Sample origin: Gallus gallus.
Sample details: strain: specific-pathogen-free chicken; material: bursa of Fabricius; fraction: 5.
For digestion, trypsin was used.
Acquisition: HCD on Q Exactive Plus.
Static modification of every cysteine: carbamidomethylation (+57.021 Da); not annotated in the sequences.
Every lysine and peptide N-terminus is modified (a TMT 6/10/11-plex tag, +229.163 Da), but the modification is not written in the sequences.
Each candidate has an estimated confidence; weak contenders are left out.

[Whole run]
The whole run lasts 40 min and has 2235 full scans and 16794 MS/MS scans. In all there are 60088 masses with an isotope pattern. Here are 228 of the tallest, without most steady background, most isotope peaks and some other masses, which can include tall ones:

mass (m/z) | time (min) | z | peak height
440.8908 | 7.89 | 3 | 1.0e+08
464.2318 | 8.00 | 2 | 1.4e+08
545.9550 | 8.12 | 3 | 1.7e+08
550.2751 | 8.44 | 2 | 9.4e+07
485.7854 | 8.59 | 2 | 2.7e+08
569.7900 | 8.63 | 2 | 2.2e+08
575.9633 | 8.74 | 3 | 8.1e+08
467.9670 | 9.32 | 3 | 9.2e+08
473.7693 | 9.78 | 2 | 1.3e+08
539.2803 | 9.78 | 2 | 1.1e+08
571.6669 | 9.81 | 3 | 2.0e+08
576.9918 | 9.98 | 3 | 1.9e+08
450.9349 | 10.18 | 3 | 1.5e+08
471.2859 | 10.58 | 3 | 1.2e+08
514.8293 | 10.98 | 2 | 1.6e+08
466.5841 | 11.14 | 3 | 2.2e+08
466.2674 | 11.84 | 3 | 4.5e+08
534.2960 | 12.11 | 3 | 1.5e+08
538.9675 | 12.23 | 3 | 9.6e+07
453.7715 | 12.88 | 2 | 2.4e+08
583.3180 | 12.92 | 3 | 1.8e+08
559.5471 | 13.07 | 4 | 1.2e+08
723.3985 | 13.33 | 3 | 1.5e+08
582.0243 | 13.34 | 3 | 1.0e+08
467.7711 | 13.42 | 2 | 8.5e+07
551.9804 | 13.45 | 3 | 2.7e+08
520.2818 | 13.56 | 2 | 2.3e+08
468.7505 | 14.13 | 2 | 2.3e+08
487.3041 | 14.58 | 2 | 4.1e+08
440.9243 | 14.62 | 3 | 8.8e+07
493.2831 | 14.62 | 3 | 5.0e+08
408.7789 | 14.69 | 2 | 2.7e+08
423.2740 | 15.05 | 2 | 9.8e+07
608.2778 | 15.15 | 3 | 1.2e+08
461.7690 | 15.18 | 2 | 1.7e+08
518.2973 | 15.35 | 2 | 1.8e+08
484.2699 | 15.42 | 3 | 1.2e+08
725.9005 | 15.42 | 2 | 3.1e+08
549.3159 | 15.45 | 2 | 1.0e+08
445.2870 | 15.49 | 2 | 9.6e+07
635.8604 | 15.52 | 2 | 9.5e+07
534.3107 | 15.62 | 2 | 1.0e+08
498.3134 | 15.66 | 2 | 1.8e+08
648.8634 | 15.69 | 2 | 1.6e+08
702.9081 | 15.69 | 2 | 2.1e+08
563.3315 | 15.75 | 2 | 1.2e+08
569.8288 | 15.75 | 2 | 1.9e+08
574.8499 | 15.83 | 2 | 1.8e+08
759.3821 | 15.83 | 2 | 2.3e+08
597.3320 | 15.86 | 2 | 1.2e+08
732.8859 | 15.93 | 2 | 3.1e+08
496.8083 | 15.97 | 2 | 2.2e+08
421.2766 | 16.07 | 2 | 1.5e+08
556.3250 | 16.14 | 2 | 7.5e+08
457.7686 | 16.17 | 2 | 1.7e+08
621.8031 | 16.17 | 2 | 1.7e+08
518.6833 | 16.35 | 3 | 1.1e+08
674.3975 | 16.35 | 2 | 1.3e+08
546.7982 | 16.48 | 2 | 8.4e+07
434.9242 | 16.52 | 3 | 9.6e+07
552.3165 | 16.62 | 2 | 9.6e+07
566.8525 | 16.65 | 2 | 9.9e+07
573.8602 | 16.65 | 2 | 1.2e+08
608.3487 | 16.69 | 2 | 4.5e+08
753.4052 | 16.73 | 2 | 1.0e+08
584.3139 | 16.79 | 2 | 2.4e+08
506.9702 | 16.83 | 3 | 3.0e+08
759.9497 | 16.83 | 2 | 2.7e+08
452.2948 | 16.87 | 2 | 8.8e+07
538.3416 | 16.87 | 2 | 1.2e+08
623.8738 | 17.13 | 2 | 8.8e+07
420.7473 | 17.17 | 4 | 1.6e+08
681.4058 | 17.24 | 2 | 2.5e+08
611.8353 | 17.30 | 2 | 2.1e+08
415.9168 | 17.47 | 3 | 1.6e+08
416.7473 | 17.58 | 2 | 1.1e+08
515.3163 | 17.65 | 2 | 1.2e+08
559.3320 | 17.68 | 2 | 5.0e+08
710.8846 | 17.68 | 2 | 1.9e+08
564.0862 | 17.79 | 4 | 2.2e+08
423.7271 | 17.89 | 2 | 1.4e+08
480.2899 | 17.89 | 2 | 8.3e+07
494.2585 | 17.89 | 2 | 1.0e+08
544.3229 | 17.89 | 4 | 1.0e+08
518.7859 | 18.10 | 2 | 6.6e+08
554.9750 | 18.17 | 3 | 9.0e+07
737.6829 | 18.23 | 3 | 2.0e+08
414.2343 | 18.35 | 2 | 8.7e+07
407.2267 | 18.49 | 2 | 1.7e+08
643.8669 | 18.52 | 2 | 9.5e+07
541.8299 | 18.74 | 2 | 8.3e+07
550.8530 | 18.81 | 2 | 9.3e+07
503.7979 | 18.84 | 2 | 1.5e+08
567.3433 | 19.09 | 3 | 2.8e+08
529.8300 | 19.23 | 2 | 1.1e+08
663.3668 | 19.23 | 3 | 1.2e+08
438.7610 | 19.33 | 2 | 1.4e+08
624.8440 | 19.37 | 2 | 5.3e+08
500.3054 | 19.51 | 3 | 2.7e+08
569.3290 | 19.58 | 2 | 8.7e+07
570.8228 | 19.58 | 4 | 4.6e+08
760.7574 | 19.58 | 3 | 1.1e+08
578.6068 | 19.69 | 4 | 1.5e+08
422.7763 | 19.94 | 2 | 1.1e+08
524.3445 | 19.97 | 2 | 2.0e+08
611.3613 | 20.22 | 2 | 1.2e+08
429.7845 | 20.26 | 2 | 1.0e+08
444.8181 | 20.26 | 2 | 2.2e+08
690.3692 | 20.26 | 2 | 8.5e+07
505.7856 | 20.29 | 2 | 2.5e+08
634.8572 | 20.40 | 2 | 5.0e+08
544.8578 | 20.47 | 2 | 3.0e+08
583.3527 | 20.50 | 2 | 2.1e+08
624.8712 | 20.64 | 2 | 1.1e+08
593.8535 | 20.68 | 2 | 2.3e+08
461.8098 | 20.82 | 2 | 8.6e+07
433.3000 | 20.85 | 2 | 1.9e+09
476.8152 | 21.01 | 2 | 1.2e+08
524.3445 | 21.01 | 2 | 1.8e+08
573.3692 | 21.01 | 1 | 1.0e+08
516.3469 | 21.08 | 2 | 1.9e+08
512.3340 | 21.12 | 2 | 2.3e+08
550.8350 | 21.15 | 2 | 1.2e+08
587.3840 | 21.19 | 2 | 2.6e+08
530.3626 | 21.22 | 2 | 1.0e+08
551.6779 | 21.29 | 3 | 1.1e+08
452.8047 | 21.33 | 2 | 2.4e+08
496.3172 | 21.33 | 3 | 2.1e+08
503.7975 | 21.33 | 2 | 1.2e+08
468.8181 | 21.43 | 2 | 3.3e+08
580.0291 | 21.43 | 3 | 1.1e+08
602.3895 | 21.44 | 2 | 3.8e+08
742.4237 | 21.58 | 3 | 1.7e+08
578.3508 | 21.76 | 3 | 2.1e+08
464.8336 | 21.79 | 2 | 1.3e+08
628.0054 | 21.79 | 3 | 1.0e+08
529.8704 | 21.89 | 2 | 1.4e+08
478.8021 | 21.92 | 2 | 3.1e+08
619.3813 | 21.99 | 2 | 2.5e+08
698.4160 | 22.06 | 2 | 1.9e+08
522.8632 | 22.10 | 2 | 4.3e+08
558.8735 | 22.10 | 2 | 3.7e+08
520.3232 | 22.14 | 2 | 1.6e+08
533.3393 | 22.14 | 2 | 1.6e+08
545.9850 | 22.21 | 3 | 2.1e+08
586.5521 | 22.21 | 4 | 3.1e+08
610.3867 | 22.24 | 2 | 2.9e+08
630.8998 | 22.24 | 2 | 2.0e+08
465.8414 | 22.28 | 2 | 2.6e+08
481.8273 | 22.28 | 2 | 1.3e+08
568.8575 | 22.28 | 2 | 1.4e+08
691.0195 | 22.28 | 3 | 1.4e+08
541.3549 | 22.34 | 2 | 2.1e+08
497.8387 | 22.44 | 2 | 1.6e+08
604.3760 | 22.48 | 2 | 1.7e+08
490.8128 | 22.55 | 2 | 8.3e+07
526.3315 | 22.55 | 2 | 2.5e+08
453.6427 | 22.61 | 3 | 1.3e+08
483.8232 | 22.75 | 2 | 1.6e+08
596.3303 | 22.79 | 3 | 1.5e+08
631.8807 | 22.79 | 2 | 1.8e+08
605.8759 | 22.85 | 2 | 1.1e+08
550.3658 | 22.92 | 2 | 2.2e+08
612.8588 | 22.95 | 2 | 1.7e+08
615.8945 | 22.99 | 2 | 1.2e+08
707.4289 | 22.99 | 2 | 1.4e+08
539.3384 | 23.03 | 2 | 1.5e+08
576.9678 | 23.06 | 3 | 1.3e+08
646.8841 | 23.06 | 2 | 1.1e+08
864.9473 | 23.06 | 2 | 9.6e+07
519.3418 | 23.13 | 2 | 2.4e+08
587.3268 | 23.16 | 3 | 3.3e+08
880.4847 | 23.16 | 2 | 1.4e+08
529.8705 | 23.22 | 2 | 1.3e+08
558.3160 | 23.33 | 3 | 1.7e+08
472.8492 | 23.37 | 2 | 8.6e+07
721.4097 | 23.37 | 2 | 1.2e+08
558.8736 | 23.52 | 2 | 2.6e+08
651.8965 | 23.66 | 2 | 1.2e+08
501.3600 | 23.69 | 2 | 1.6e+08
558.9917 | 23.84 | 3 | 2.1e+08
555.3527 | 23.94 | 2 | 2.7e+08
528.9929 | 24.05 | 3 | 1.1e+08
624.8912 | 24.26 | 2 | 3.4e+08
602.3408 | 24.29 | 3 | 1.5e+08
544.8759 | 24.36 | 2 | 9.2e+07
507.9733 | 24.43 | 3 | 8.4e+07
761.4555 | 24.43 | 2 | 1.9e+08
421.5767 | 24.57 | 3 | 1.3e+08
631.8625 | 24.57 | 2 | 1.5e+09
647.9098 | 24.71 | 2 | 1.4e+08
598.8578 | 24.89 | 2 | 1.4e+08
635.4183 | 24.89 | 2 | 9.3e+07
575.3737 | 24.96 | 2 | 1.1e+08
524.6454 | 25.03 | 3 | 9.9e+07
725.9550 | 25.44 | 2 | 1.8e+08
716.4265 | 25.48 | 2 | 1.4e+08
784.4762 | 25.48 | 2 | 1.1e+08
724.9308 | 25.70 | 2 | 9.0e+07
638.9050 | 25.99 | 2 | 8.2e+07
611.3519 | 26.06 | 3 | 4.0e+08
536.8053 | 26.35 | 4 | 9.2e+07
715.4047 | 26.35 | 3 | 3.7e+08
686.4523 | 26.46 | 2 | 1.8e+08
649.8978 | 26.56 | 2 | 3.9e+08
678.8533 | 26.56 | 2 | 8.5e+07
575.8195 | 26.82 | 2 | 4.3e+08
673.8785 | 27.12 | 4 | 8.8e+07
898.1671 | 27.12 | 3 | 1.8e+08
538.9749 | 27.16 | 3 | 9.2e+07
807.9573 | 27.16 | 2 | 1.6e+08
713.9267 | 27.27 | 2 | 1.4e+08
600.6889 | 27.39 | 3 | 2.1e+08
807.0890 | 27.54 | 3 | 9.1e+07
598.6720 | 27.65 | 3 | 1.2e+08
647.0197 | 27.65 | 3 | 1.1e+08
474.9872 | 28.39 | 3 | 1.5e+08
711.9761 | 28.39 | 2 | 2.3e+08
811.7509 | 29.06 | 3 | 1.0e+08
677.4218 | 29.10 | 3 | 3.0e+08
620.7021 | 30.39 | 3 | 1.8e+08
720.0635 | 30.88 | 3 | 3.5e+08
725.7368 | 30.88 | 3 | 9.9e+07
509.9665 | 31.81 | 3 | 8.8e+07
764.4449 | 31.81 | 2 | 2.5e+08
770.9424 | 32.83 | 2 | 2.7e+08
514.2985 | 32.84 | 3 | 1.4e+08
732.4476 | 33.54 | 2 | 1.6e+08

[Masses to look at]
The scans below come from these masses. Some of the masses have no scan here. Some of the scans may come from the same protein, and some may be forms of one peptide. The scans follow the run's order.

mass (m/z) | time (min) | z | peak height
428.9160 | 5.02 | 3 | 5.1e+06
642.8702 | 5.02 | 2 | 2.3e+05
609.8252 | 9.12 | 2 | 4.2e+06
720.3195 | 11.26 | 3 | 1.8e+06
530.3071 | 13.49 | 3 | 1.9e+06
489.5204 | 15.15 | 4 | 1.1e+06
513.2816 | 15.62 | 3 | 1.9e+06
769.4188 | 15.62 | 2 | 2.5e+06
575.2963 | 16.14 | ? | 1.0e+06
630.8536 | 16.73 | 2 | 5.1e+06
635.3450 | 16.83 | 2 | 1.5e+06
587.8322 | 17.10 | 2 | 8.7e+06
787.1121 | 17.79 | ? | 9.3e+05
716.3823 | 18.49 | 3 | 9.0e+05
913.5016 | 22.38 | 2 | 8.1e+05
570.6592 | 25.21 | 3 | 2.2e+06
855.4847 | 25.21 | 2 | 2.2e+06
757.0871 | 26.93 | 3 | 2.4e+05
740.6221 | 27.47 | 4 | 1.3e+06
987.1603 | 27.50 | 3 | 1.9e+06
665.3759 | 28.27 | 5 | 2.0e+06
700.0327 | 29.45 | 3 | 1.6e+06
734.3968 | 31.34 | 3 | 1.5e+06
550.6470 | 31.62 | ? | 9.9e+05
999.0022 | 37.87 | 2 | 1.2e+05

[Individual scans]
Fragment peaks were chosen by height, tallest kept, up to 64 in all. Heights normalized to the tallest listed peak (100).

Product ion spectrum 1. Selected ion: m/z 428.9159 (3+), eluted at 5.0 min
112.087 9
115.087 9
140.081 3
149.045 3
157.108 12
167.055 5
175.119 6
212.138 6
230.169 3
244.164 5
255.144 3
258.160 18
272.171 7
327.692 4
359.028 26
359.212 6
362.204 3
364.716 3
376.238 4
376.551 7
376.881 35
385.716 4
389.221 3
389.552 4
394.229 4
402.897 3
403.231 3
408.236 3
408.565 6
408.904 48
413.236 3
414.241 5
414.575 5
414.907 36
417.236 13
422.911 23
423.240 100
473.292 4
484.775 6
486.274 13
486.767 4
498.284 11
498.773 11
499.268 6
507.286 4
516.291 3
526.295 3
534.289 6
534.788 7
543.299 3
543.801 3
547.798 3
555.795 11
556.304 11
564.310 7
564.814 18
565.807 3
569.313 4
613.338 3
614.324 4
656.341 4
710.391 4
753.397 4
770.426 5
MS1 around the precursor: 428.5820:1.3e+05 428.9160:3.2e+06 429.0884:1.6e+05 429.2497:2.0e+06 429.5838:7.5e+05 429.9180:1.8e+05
Rank 1: ERSARSPPR
ID confidence: 0.95
Alternatives: none
Protein: DnaJ heat shock protein family (Hsp40) member C14 (DNAJC14, A0A8V1A5T7)
Peak annotations: parent-NH3^3 423.240, parent-H2O^3 422.911, b2^2 258.160, y1-H2O 157.108, b2-NH3 498.284, b7-NH3^2 498.773, imm R-NH3 112.087, y2 272.171, y1 175.119, b1 359.212, y7 770.426, y7^2 385.716, b7^2 507.286, y7-NH3 753.397, tag ion 230.169, y2-NH3 255.144

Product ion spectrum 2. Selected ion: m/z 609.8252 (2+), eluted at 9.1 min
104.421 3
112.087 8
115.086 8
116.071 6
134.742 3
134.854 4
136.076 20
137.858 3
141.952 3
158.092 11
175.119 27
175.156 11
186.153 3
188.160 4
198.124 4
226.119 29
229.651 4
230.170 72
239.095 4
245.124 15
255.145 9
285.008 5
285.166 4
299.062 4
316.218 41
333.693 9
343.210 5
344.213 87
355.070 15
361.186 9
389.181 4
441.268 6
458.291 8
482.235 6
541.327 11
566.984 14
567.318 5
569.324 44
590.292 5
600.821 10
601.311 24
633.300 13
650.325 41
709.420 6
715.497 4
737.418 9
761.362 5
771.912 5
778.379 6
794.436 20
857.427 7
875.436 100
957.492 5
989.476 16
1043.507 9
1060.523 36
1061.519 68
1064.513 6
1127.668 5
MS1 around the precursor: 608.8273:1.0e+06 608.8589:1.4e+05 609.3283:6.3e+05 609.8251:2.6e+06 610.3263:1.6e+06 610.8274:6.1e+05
Rank 1: NPQPAGYSR
ID confidence: 0.99
Alternatives: none
Protein: Multivesicular body subunit 12A (MVB12A, A0A8V0XG90)
Peak annotations: y8 875.436, b1 344.213, tag ion 230.170, b3 569.324, y6 650.325, a1 316.218, int PQ 226.119, y1 175.119, parent-NH3^2 601.311, b6 794.436, imm Y 136.076, y2-NH3 245.124, y6-NH3 633.300, y1-NH3 158.092, a3 541.327, parent-H2O^2 600.821, b5 737.418, imm R-NH3 112.087, y8-H2O 857.427, a5 709.420, y7 778.379, b2 441.268, y4 482.235, b7 957.492, y7-NH3 761.362, int PAGY 389.181, int PQ-CO 198.124

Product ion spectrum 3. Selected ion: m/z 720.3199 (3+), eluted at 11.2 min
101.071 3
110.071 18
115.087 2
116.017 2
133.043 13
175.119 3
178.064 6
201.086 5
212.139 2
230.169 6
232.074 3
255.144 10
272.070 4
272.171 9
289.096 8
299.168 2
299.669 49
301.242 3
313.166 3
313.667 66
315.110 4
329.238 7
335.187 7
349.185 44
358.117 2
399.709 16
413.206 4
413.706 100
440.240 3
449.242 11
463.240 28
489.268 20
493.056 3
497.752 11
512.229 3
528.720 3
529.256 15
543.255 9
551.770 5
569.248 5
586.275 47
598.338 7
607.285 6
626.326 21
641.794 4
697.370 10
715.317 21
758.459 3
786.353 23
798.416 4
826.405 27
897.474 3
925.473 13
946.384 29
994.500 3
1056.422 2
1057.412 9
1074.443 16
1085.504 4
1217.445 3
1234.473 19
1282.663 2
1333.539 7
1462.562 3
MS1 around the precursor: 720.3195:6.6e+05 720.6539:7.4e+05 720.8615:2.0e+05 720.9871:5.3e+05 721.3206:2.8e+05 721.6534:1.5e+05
Rank 1: VCHAEVCQCAEGPCPR
ID confidence: 0.99
Alternatives: none
Protein: Complement C4A (Chido/Rodgers blood group) (C4A, A0A8V0XH43)
Peak annotations: b5^2 413.706, b3^2 313.667, y5 586.275, b4^2 349.185, y8 946.384, b6^2 463.240, b5 826.405, y7 786.353, y6 715.317, b3 626.326, b2 489.268, y10 1234.473, imm H 110.071, y9 1074.443, y4 529.256, imm C(cam) 133.043, b6 925.473, y2-NH3 255.144, b7^2 543.255, y2 272.171, y9-NH3 1057.412, int CQ 289.096, b1 329.238, a3 598.338, y11 1333.539, tag ion 230.169, b8^2 607.285, y5-NH3 569.248, int AE 201.086, a5 798.416, int GPC 315.110, b7 1085.504, y10-NH3 1217.445, y1 175.119, a1 301.242, imm Q 101.071, y4-NH3 512.229, a6 897.474, y9-H2O^2 528.720, int CA 232.074

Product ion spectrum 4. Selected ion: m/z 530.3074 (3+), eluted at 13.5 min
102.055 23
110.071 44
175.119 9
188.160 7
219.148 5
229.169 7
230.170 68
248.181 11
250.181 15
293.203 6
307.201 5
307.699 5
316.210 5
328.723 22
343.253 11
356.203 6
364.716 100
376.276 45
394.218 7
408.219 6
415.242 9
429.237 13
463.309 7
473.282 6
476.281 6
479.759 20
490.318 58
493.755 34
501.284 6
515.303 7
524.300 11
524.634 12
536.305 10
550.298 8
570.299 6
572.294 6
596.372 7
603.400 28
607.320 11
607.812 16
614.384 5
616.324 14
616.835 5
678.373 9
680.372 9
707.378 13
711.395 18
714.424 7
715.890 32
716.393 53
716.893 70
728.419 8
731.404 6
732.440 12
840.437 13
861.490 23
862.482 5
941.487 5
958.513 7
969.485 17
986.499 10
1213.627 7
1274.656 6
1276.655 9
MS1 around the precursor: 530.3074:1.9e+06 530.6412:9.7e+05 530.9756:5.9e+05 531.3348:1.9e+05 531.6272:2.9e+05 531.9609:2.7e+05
Rank 1: DRLNEELNK
ID confidence: 0.99
Alternatives: none
Protein: Aryl hydrocarbon receptor 2 (AHR2, A0A8V0YFJ5)
Peak annotations: b4^2 364.716, tag ion 230.170, y2 490.318, y1 376.276, b6^2 493.755, y3 603.400, y5 861.490, imm E 102.055, y6-NH3^2 479.759, b4-NH3 711.395, b6-NH3 969.485, b5^2 429.237, b5-NH3 840.437, parent-NH3^3 524.634, y4 732.440, parent-H2O^3 524.300, b8^2 607.320, y7-NH3^2 536.305, b6 986.499, b7^2 550.298, b4 728.419, y4-H2O 714.424, b8 1213.627, y6-NH3 958.513, b3-H2O 596.372, b4-NH3^2 356.203, b3^2 307.699, b3 614.384

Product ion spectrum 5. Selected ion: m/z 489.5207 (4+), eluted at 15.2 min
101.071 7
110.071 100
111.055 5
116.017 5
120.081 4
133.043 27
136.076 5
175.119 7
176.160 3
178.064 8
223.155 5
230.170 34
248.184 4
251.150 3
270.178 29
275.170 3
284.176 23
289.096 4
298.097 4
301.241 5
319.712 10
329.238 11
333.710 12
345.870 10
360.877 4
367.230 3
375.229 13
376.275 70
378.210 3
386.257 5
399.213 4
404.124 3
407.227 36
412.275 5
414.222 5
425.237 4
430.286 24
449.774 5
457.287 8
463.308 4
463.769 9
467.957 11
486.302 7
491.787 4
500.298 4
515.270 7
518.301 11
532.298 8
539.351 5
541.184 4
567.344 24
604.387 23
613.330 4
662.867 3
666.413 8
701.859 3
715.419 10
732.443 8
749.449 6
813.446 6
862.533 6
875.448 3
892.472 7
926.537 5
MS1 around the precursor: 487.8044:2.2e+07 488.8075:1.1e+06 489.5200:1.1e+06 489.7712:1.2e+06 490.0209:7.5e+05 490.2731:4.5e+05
Rank 1: VTHVM(ox)IHCQDLK
ID confidence: 0.99
Alternatives: none
Protein: Tyrosine-protein phosphatase non-receptor type 11 (PTPN11, Q90687)
Peak annotations: imm H 110.071, y1 376.275, b5^2 407.227, tag ion 230.170, imm C(cam) 133.043, b2 430.286, b3 567.344, y3 604.387, b3^2 284.176, b4^2 333.710, b1 329.238, y4-NH3 715.419, b6^2 463.769, b7^2 532.298, y4 732.443, b4 666.413, imm Q 101.071, y5 892.472, y6^2 515.270, b5 813.446, b6-CH4SO 862.533, b5-CH4SO 749.449, int IH-CO 223.155, a3 539.351, b2-H2O 412.275, b6 926.537, a1 301.241, int HC 298.097, int CQ 289.096, int HCQD 541.184, int CQD 404.124, int IH 251.150, y5-NH3 875.448, b3-H2O^2 275.170

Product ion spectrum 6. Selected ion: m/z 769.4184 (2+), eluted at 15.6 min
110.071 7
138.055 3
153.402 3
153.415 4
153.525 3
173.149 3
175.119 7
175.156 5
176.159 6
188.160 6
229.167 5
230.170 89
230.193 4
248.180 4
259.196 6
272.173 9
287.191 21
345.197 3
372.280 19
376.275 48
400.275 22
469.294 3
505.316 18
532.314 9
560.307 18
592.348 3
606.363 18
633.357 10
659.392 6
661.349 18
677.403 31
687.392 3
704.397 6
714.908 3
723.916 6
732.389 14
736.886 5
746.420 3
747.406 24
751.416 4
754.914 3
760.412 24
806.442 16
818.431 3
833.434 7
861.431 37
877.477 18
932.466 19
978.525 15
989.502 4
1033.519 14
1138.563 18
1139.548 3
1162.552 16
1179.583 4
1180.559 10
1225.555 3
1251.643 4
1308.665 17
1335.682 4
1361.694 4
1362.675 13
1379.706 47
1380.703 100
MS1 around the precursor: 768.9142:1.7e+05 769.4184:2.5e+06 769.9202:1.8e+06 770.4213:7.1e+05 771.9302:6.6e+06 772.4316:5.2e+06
Rank 1: GLCTAEATEK
ID confidence: 0.99
Alternatives: none
Protein: Complement C4A (Chido/Rodgers blood group) (C4A, A0A8V0XH43)
Peak annotations: tag ion 230.170, y1 376.275, b6 861.431, y4 677.403, parent-H2O^2 760.412, b2 400.275, b1 287.191, a2 372.280, b7 932.466, y6 877.477, y8 1138.563, y3 606.363, b3 560.307, b4 661.349, y2 505.316, y5 806.442, b9 1162.552, y7 978.525, b5 732.389, b8 1033.519, a4 633.357, a3 532.314, a6 833.434, a5 704.397, a1 259.196, y4-H2O 659.392, y9 1251.643

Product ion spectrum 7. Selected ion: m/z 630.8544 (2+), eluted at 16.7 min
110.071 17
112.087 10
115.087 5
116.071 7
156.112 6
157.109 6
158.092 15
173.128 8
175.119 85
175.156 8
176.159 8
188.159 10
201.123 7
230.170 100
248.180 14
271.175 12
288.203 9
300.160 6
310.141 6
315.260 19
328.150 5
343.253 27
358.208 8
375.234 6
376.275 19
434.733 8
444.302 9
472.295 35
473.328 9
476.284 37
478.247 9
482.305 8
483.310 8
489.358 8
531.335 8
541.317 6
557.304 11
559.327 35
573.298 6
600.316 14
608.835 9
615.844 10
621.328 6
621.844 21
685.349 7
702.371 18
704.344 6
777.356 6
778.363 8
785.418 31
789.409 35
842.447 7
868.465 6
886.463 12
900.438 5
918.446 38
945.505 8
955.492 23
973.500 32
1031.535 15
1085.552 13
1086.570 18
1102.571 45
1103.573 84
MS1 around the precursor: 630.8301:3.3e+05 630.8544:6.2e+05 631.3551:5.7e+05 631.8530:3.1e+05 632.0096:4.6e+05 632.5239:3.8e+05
Rank 1: LESPETSIR
ID confidence: 0.99
Alternatives: none
Protein: Complement C4A (Chido/Rodgers blood group) (C4A, A0A8V0XH43)
Peak annotations: tag ion 230.170, y1 175.119, y8 918.446, y4 476.284, y7 789.409, b3 559.327, b2 472.295, b7 973.500, b5 785.418, b1 343.253, b7-H2O 955.492, parent-H2O^2 621.844, a1 315.260, y6 702.371, b8 1086.570, y1-NH3 158.092, b6 886.463, y2-NH3 271.175, imm R-NH3 112.087, y2 288.203, a2 444.302, int SI-CO 173.128, y3-NH3 358.208, a7 945.505, a3 531.335, y6-NH3 685.349, int SI 201.123, b3-H2O 541.317, int PET-H2O 310.141, b6-H2O 868.465, y3 375.234, y1-H2O 157.109, y8-H2O 900.438, int PET 328.150

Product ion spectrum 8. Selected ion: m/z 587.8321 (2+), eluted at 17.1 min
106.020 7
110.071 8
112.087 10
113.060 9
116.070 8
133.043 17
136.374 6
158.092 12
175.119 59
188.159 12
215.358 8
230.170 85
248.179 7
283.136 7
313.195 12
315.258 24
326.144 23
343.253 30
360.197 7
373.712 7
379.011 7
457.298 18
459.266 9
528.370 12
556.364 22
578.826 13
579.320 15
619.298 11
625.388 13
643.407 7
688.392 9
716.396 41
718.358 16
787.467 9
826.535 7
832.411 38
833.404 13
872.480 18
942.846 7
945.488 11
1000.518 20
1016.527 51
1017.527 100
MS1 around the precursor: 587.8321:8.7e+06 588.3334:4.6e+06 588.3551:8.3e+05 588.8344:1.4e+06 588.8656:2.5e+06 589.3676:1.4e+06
Rank 1: INVCVGQR
ID confidence: 0.99
Alternatives: none
Protein: WD repeat-containing protein 37 (WDR37, E1C008)
Peak annotations: tag ion 230.170, y1 175.119, b4 716.396, y7 832.411, b1 343.253, a1 315.258, b3 556.364, b2 457.298, b6 872.480, imm C(cam) 133.043, y6 718.358, parent-NH3^2 579.320, parent-H2O^2 578.826, y1-NH3 158.092, a3 528.370, y5 619.298, imm R-NH3 112.087, y4 459.266, y3 360.197

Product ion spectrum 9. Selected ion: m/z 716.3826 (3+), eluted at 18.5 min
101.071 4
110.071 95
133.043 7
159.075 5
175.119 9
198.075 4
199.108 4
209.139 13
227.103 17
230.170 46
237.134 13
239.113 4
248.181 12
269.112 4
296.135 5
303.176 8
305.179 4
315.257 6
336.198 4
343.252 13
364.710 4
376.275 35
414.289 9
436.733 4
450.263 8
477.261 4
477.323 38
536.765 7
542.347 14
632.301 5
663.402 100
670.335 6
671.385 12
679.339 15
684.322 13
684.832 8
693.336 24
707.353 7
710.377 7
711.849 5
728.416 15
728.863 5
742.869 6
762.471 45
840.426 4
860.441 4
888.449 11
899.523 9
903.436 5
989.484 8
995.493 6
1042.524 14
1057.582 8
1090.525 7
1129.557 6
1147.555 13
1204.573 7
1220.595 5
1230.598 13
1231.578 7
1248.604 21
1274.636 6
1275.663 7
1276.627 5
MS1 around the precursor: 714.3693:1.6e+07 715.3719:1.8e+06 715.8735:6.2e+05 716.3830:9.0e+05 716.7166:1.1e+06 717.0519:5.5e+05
Rank 1: LAQEGCTTGTHVWTK
ID confidence: 0.99
Alternatives: none
Protein: Cysteine and histidine-rich domain-containing protein 1 (CHORDC1, Q5ZML4)
Peak annotations: y3 663.402, imm H 110.071, tag ion 230.170, y4 762.471, y2 477.323, y1 376.275, b11^2 693.336, b10 1248.604, b5 728.416, b3 542.347, int HV-CO 209.139, b1 343.252, b9 1147.555, int HV 237.134, b10-H2O 1230.598, b11-H2O^2 684.322, b4 671.385, b6 888.449, y5 899.523, b2 414.289, b7 989.484, b11-NH3^2 684.832, y7 1057.582, y5^2 450.263, b10-NH3 1231.578, y10^2 710.377, b8 1090.525, imm C(cam) 133.043, b12^2 742.869, a1 315.257, b9-H2O 1129.557, int TG 159.075, int GTH 296.135, a6 860.441, int TH 239.113, imm Q 101.071

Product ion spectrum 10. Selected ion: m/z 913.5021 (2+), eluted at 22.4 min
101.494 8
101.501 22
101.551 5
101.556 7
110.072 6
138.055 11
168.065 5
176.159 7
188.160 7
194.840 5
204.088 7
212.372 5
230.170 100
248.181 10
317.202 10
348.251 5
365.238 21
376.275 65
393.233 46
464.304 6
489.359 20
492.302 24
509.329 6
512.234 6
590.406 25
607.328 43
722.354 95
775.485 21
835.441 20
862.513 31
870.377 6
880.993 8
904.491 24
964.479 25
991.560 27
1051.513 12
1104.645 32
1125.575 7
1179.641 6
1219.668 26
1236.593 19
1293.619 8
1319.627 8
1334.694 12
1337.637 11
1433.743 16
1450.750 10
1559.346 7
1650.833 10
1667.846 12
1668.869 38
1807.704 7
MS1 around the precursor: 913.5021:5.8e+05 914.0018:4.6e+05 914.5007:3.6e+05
Rank 1: YVDDIESGQTLK
ID confidence: 0.99
Alternatives: none
Protein: KN motif and ankyrin repeat domains 3 (KANK3, A0A8V1AIP0)
Peak annotations: tag ion 230.170, b4 722.354, y1 376.275, b1 393.233, b3 607.328, y8 1104.645, y6 862.513, y7 991.560, y9 1219.668, y3 590.406, b6 964.479, b2 492.302, parent-H2O^2 904.491, y5 775.485, a1 365.238, y2 489.359, b5 835.441, b9 1236.593, y10 1334.694, b7 1051.513, b10 1337.637, b10-H2O 1319.627, a2 464.304

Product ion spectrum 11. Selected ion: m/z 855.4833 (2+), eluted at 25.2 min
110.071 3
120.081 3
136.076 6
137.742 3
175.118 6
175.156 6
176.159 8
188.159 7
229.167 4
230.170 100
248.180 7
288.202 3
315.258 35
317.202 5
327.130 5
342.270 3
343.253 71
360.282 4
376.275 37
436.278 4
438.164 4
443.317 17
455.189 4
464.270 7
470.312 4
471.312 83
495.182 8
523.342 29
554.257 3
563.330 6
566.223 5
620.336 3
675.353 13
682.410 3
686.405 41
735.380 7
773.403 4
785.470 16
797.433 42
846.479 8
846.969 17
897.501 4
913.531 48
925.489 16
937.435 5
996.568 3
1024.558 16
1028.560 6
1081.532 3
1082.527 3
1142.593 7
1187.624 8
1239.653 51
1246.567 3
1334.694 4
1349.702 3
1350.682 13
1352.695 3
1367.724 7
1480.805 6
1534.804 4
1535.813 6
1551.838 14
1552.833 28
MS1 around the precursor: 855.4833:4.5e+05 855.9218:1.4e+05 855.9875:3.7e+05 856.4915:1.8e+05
Rank 1: IQPNDGAVYFK
ID confidence: 0.99
Alternatives: none
Protein: CB1 cannabinoid receptor-interacting protein 1 (CNRIP1, E1BU35)
Peak annotations: tag ion 230.170, b2 471.312, b1 343.253, y9 1239.653, y6 913.531, b5 797.433, y3 686.405, y1 376.275, a1 315.258, y2 523.342, a2 443.317, parent-NH3^2 846.969, y4 785.470, b7 925.489, b8 1024.558, y10-NH3 1350.682, y10-H2O^2 675.353, b9 1187.624, parent-H2O^2 846.479, y8 1142.593, imm Y 136.076, y7 1028.560, int PND 327.130, b10 1334.694, int QPND 455.189, a7 897.501, y10-H2O 1349.702, int PNDGAV 554.257, imm F 120.081, a8 996.568, b4 682.410, y9^2 620.336

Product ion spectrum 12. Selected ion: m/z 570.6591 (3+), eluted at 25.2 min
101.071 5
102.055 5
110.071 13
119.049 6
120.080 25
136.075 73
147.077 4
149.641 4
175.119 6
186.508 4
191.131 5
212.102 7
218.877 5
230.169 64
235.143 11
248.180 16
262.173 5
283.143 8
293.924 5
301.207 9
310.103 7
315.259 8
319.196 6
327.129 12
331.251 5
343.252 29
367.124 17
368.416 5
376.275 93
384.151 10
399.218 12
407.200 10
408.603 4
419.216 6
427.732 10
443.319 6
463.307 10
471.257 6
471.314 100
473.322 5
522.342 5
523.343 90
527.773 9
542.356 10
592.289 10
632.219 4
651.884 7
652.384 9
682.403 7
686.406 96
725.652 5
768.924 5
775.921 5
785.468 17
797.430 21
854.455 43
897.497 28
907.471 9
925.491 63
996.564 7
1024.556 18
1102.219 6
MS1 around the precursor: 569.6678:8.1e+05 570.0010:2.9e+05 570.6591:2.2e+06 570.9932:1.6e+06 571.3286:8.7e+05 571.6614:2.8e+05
Same neutral mass as scan 11, at another charge and at about the same time. Recurring here: that scan's b4, b5, b7, b8, y1, y2, y3 and y4.
Rank 1: IQPNDGAVYFK
ID confidence: 0.99
Alternatives: none
Protein: CB1 cannabinoid receptor-interacting protein 1 (CNRIP1, E1BU35)
Peak annotations: b2 471.314, y3 686.406, y1 376.275, y2 523.343, imm Y 136.075, tag ion 230.169, b7 925.491, b6 854.455, b1 343.252, a7 897.497, imm F 120.080, b5 797.430, b8 1024.556, y4 785.468, int PND 327.129, int PNDG 384.151, b7-H2O 907.471, a1 315.259, int PN 212.102, b4 682.403, a8 996.564, a2 443.319, y2^2 262.173, imm Q 101.071

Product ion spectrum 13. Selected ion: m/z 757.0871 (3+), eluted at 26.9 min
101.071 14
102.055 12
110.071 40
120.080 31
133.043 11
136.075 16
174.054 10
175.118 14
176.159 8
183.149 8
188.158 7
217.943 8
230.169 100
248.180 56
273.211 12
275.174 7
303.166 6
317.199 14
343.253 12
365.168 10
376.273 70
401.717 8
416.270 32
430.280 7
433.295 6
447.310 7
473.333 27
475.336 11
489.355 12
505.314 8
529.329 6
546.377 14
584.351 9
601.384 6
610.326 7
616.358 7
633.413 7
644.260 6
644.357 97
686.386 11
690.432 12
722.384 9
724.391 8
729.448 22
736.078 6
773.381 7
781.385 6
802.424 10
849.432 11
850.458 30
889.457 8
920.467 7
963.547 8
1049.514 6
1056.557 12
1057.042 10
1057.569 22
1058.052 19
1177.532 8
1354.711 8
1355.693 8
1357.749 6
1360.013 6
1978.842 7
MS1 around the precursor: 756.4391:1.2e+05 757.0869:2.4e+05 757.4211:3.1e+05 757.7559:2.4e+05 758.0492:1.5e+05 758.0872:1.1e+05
Rank 1: unknown

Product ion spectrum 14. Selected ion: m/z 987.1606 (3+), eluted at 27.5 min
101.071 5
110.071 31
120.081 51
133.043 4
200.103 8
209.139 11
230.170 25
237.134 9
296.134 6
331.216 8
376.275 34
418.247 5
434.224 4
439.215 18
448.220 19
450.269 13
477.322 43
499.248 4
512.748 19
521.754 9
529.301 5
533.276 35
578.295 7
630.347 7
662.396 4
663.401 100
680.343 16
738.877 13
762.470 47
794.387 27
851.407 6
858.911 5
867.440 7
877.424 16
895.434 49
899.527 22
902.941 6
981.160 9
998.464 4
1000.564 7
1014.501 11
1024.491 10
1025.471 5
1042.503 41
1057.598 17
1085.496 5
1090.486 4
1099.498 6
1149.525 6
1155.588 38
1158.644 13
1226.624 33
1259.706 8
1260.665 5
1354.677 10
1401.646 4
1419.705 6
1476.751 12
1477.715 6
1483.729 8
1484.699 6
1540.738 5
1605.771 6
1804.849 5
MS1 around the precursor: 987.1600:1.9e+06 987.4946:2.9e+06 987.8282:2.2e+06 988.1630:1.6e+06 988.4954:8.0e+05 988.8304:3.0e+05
Relative to scan 9, this peptide measures about 812.33 Da heavier. Recurring here: scan 9's y1, y2, y3, y4, y5, y5^2 and y7. Moved by the same mass: that scan's b1 to 1155.588 (b8 here), b2 to 1226.624 (b9 here), b3 to 1354.677 (b10 here), b4 to 1483.729 (b11 here), b5 to 1540.738 (b12 here).
Rank 1: TSDFNTFLAQEGCTTGTHVWTK
ID confidence: 0.99
Alternatives: none
Protein: Cysteine and histidine-rich domain-containing protein 1 (CHORDC1, Q5ZML4)
Peak annotations: y3 663.401, imm F 120.081, b6 895.434, y4 762.470, y2 477.322, b7 1042.503, b8 1155.588, b3 533.276, y1 376.275, b9 1226.624, imm H 110.071, b5 794.387, tag ion 230.170, y5 899.527, y7 1057.598, b4 680.343, b6-H2O 877.424, y5^2 450.269, y8 1158.644, y11^2 738.877, y11 1476.751, int HV-CO 209.139, a7 1014.501, b7-H2O 1024.491, b10 1354.677, parent-H2O^3 981.160, int HV 237.134, b11 1483.729, y9 1259.706, int AQ 200.103, b1 331.216, y13^2 867.440, y6 1000.564, y9^2 630.347, b18^2 1099.498, y14^2 902.941, y10 1419.705, int GTH 296.134, y12 1605.771, y13-NH3^2 858.911, b12 1540.738, y7^2 529.301, imm Q 101.071, b7-NH3 1025.471, b2 418.247, b18-H2O^2 1090.486, imm C(cam) 133.043

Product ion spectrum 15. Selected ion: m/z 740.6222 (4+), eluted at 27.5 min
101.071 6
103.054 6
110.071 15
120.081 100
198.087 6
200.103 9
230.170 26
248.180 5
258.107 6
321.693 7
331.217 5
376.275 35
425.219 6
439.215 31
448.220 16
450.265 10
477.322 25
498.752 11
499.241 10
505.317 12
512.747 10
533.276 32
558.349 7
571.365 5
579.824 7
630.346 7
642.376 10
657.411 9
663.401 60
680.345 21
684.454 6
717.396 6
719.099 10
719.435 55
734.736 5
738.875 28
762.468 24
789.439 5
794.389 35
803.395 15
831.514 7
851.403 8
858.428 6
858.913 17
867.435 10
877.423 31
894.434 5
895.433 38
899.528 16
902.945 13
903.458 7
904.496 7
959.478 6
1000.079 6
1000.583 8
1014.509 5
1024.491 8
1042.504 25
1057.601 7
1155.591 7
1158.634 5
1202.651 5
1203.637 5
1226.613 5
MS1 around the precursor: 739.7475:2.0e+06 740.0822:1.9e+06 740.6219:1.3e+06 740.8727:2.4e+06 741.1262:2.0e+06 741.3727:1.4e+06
Same neutral mass as scan 14, at another charge and at about the same time. Recurring here: that scan's y5^2, y6, y7, y8, y9^2, y11^2, y13^2 and y14^2.
Rank 1: TSDFNTFLAQEGCTTGTHVWTK
ID confidence: 0.99
Alternatives: none
Protein: Cysteine and histidine-rich domain-containing protein 1 (CHORDC1, Q5ZML4)
Peak annotations: imm F 120.081, y3 663.401, b6 895.433, y1 376.275, b5 794.389, b3 533.276, b6-H2O 877.423, y11^2 738.875, tag ion 230.170, y2 477.322, b7 1042.504, y4 762.468, b4 680.345, y13-NH3^2 858.913, y5 899.528, imm H 110.071, y12^2 803.395, y14^2 902.945, y13^2 867.435, y5^2 450.265, int AQ 200.103, y6 1000.583, b7-H2O 1024.491, b8 1155.591, y7 1057.601, y8^2 579.824, y9^2 630.346, imm Q 101.071, y15^2 959.478, y13-H2O^2 858.428, int QE 258.107, a7 1014.509, y8 1158.634, b9 1226.613, b1 331.217, y14-NH3^2 894.434

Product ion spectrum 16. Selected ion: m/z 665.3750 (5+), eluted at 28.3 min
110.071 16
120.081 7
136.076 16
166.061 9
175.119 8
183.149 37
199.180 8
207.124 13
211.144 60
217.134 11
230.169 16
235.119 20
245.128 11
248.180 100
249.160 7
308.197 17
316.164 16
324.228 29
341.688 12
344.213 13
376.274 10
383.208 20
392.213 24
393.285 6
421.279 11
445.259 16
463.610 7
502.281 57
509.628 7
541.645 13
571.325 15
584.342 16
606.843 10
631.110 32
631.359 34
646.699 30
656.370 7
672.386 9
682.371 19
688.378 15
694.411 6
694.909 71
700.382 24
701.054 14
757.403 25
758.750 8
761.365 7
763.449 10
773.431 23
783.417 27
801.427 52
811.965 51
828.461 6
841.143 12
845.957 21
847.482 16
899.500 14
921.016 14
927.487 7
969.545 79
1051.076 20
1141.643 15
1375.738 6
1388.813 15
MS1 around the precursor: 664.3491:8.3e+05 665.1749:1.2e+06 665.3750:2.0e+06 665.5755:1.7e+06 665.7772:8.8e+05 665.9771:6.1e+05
Rank 1: no peptide assigned

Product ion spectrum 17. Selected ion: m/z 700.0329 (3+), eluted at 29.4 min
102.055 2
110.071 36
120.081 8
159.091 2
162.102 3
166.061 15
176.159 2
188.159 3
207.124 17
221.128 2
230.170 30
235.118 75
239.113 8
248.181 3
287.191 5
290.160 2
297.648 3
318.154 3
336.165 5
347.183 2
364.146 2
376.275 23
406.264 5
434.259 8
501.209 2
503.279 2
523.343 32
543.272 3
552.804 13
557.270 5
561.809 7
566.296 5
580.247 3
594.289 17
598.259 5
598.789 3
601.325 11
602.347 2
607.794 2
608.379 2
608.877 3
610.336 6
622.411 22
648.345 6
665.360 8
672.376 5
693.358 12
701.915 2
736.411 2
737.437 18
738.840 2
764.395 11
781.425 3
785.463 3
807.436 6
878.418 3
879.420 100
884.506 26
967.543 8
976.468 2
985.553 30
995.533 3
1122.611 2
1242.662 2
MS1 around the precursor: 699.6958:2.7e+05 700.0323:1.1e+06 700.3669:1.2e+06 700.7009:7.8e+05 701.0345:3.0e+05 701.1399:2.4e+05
Rank 1: GFCVADPHTFDVFK
ID confidence: 0.99
Alternatives: none
Protein: Complement C4A (Chido/Rodgers blood group) (C4A, A0A8V0XH43)
Peak annotations: b6 879.420, int PH 235.118, imm H 110.071, y2 523.343, tag ion 230.170, y6 985.553, y5 884.506, y1 376.275, y3 622.411, y4 737.437, b3 594.289, int PH-CO 207.124, y7-H2O^2 552.804, b4 693.358, b5 764.395, y8-H2O^2 601.325, y6-H2O 967.543, int HT 239.113, imm F 120.081, a4 665.360, b2 434.259, y7^2 561.809, y8^2 610.336, a3 566.296, b1 287.191, int PHT 336.165, b8^2 557.270, int PHTFD 598.259, a2 406.264, int PHT-H2O 318.154, b9-H2O^2 598.789, b7 976.468, b11^2 738.840, b9^2 607.794, y7 1122.611, int HTFD 501.209

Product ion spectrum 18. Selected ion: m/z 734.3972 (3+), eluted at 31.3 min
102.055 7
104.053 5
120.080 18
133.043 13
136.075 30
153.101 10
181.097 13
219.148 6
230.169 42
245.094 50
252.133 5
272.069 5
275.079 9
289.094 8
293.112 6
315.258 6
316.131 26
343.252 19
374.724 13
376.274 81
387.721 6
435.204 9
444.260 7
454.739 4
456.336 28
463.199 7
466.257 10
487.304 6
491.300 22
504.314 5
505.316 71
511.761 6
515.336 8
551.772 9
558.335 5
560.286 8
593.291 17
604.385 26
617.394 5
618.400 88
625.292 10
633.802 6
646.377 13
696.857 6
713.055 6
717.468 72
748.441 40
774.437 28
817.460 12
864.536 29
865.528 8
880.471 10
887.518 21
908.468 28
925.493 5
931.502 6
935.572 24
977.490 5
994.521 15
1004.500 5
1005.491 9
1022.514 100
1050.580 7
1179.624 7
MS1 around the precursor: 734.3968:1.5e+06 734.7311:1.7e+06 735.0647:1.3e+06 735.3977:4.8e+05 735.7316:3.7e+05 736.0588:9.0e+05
Rank 1: LLYECNPM(ox)AFVIEK
ID confidence: 0.99
Alternatives: none
Protein: Fructose-1,6-bisphosphatase 1 (FBP1, A0A8V0Y0D1)
Peak annotations: b6 1022.514, y3 618.400, y1 376.274, y4 717.468, y2 505.316, int PM(ox) 245.094, tag ion 230.169, b4 748.441, imm Y 136.075, y5 864.536, b5 908.468, b2 456.336, int PM(ox)A 316.131, y6 935.572, b1 343.252, imm F 120.080, a6 994.521, imm C(cam) 133.043, a5 880.471, int CN 275.079, b6-NH3 1005.491, int PM(ox)AF 463.199, imm E 102.055, int YE 293.112, a1 315.258, y2-H2O 487.304, imm M 104.053, b6-H2O 1004.500

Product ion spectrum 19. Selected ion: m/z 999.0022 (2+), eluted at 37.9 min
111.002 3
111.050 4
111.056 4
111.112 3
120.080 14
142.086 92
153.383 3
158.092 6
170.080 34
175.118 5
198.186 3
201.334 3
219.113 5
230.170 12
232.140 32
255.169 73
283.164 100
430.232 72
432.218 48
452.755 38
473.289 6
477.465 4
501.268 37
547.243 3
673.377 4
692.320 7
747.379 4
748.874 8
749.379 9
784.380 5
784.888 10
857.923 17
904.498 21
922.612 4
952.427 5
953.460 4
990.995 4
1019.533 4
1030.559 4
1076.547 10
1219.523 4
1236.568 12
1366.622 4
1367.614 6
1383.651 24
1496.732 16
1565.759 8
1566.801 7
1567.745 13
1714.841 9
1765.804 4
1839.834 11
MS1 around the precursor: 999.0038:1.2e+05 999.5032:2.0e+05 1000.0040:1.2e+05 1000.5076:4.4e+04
Rank 1: unidentified

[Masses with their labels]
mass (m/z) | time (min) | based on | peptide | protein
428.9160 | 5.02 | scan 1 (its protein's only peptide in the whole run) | ERSARSPPR | DNAJC14 (rests on one peptide)
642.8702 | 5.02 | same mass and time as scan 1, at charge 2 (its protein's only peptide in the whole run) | ERSARSPPR | DNAJC14 (rests on one peptide)
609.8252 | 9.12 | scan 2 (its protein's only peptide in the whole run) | NPQPAGYSR | MVB12A (rests on one peptide)
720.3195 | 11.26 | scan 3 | VCHAEVCQCAEGPCPR | C4A
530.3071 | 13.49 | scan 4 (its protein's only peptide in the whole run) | DRLNEELNK | AHR2 (rests on one peptide)
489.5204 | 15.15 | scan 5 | VTHVM(ox)IHCQDLK | PTPN11
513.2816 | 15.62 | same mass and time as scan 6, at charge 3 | GLCTAEATEK | C4A
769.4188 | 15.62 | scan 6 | GLCTAEATEK | C4A
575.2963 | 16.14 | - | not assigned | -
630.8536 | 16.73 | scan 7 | LESPETSIR | C4A
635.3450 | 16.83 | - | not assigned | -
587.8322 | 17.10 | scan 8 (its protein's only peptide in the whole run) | INVCVGQR | WDR37 (rests on one peptide)
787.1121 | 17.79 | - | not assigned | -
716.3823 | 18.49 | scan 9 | LAQEGCTTGTHVWTK | CHORDC1
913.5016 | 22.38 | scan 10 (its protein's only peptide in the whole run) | YVDDIESGQTLK | KANK3 (rests on one peptide)
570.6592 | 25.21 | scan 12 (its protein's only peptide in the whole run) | IQPNDGAVYFK | CNRIP1 (rests on one peptide)
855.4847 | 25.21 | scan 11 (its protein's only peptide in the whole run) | IQPNDGAVYFK | CNRIP1 (rests on one peptide)
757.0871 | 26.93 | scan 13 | not assigned | -
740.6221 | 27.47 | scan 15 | TSDFNTFLAQEGCTTGTHVWTK | CHORDC1
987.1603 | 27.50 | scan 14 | TSDFNTFLAQEGCTTGTHVWTK | CHORDC1
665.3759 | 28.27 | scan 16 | not assigned | -
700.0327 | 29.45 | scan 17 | GFCVADPHTFDVFK | C4A
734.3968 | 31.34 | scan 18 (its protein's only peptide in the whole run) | LLYECNPM(ox)AFVIEK | FBP1 (rests on one peptide)
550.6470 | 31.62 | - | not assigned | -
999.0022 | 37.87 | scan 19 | not assigned | -

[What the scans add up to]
- Scans 3, 6, 7 and 17: 4 peptides of Complement C4A (Chido/Rodgers blood group) (C4A, A0A8V0XH43). These scans cover residues 438-446, 805-818, 861-870 and 1528-1543 of its 1687 residues.
- Scans 9, 14 and 15: 2 peptides of Cysteine and histidine-rich domain-containing protein 1 (CHORDC1, Q5ZML4). These scans cover residues 199-220 of its 331 residues.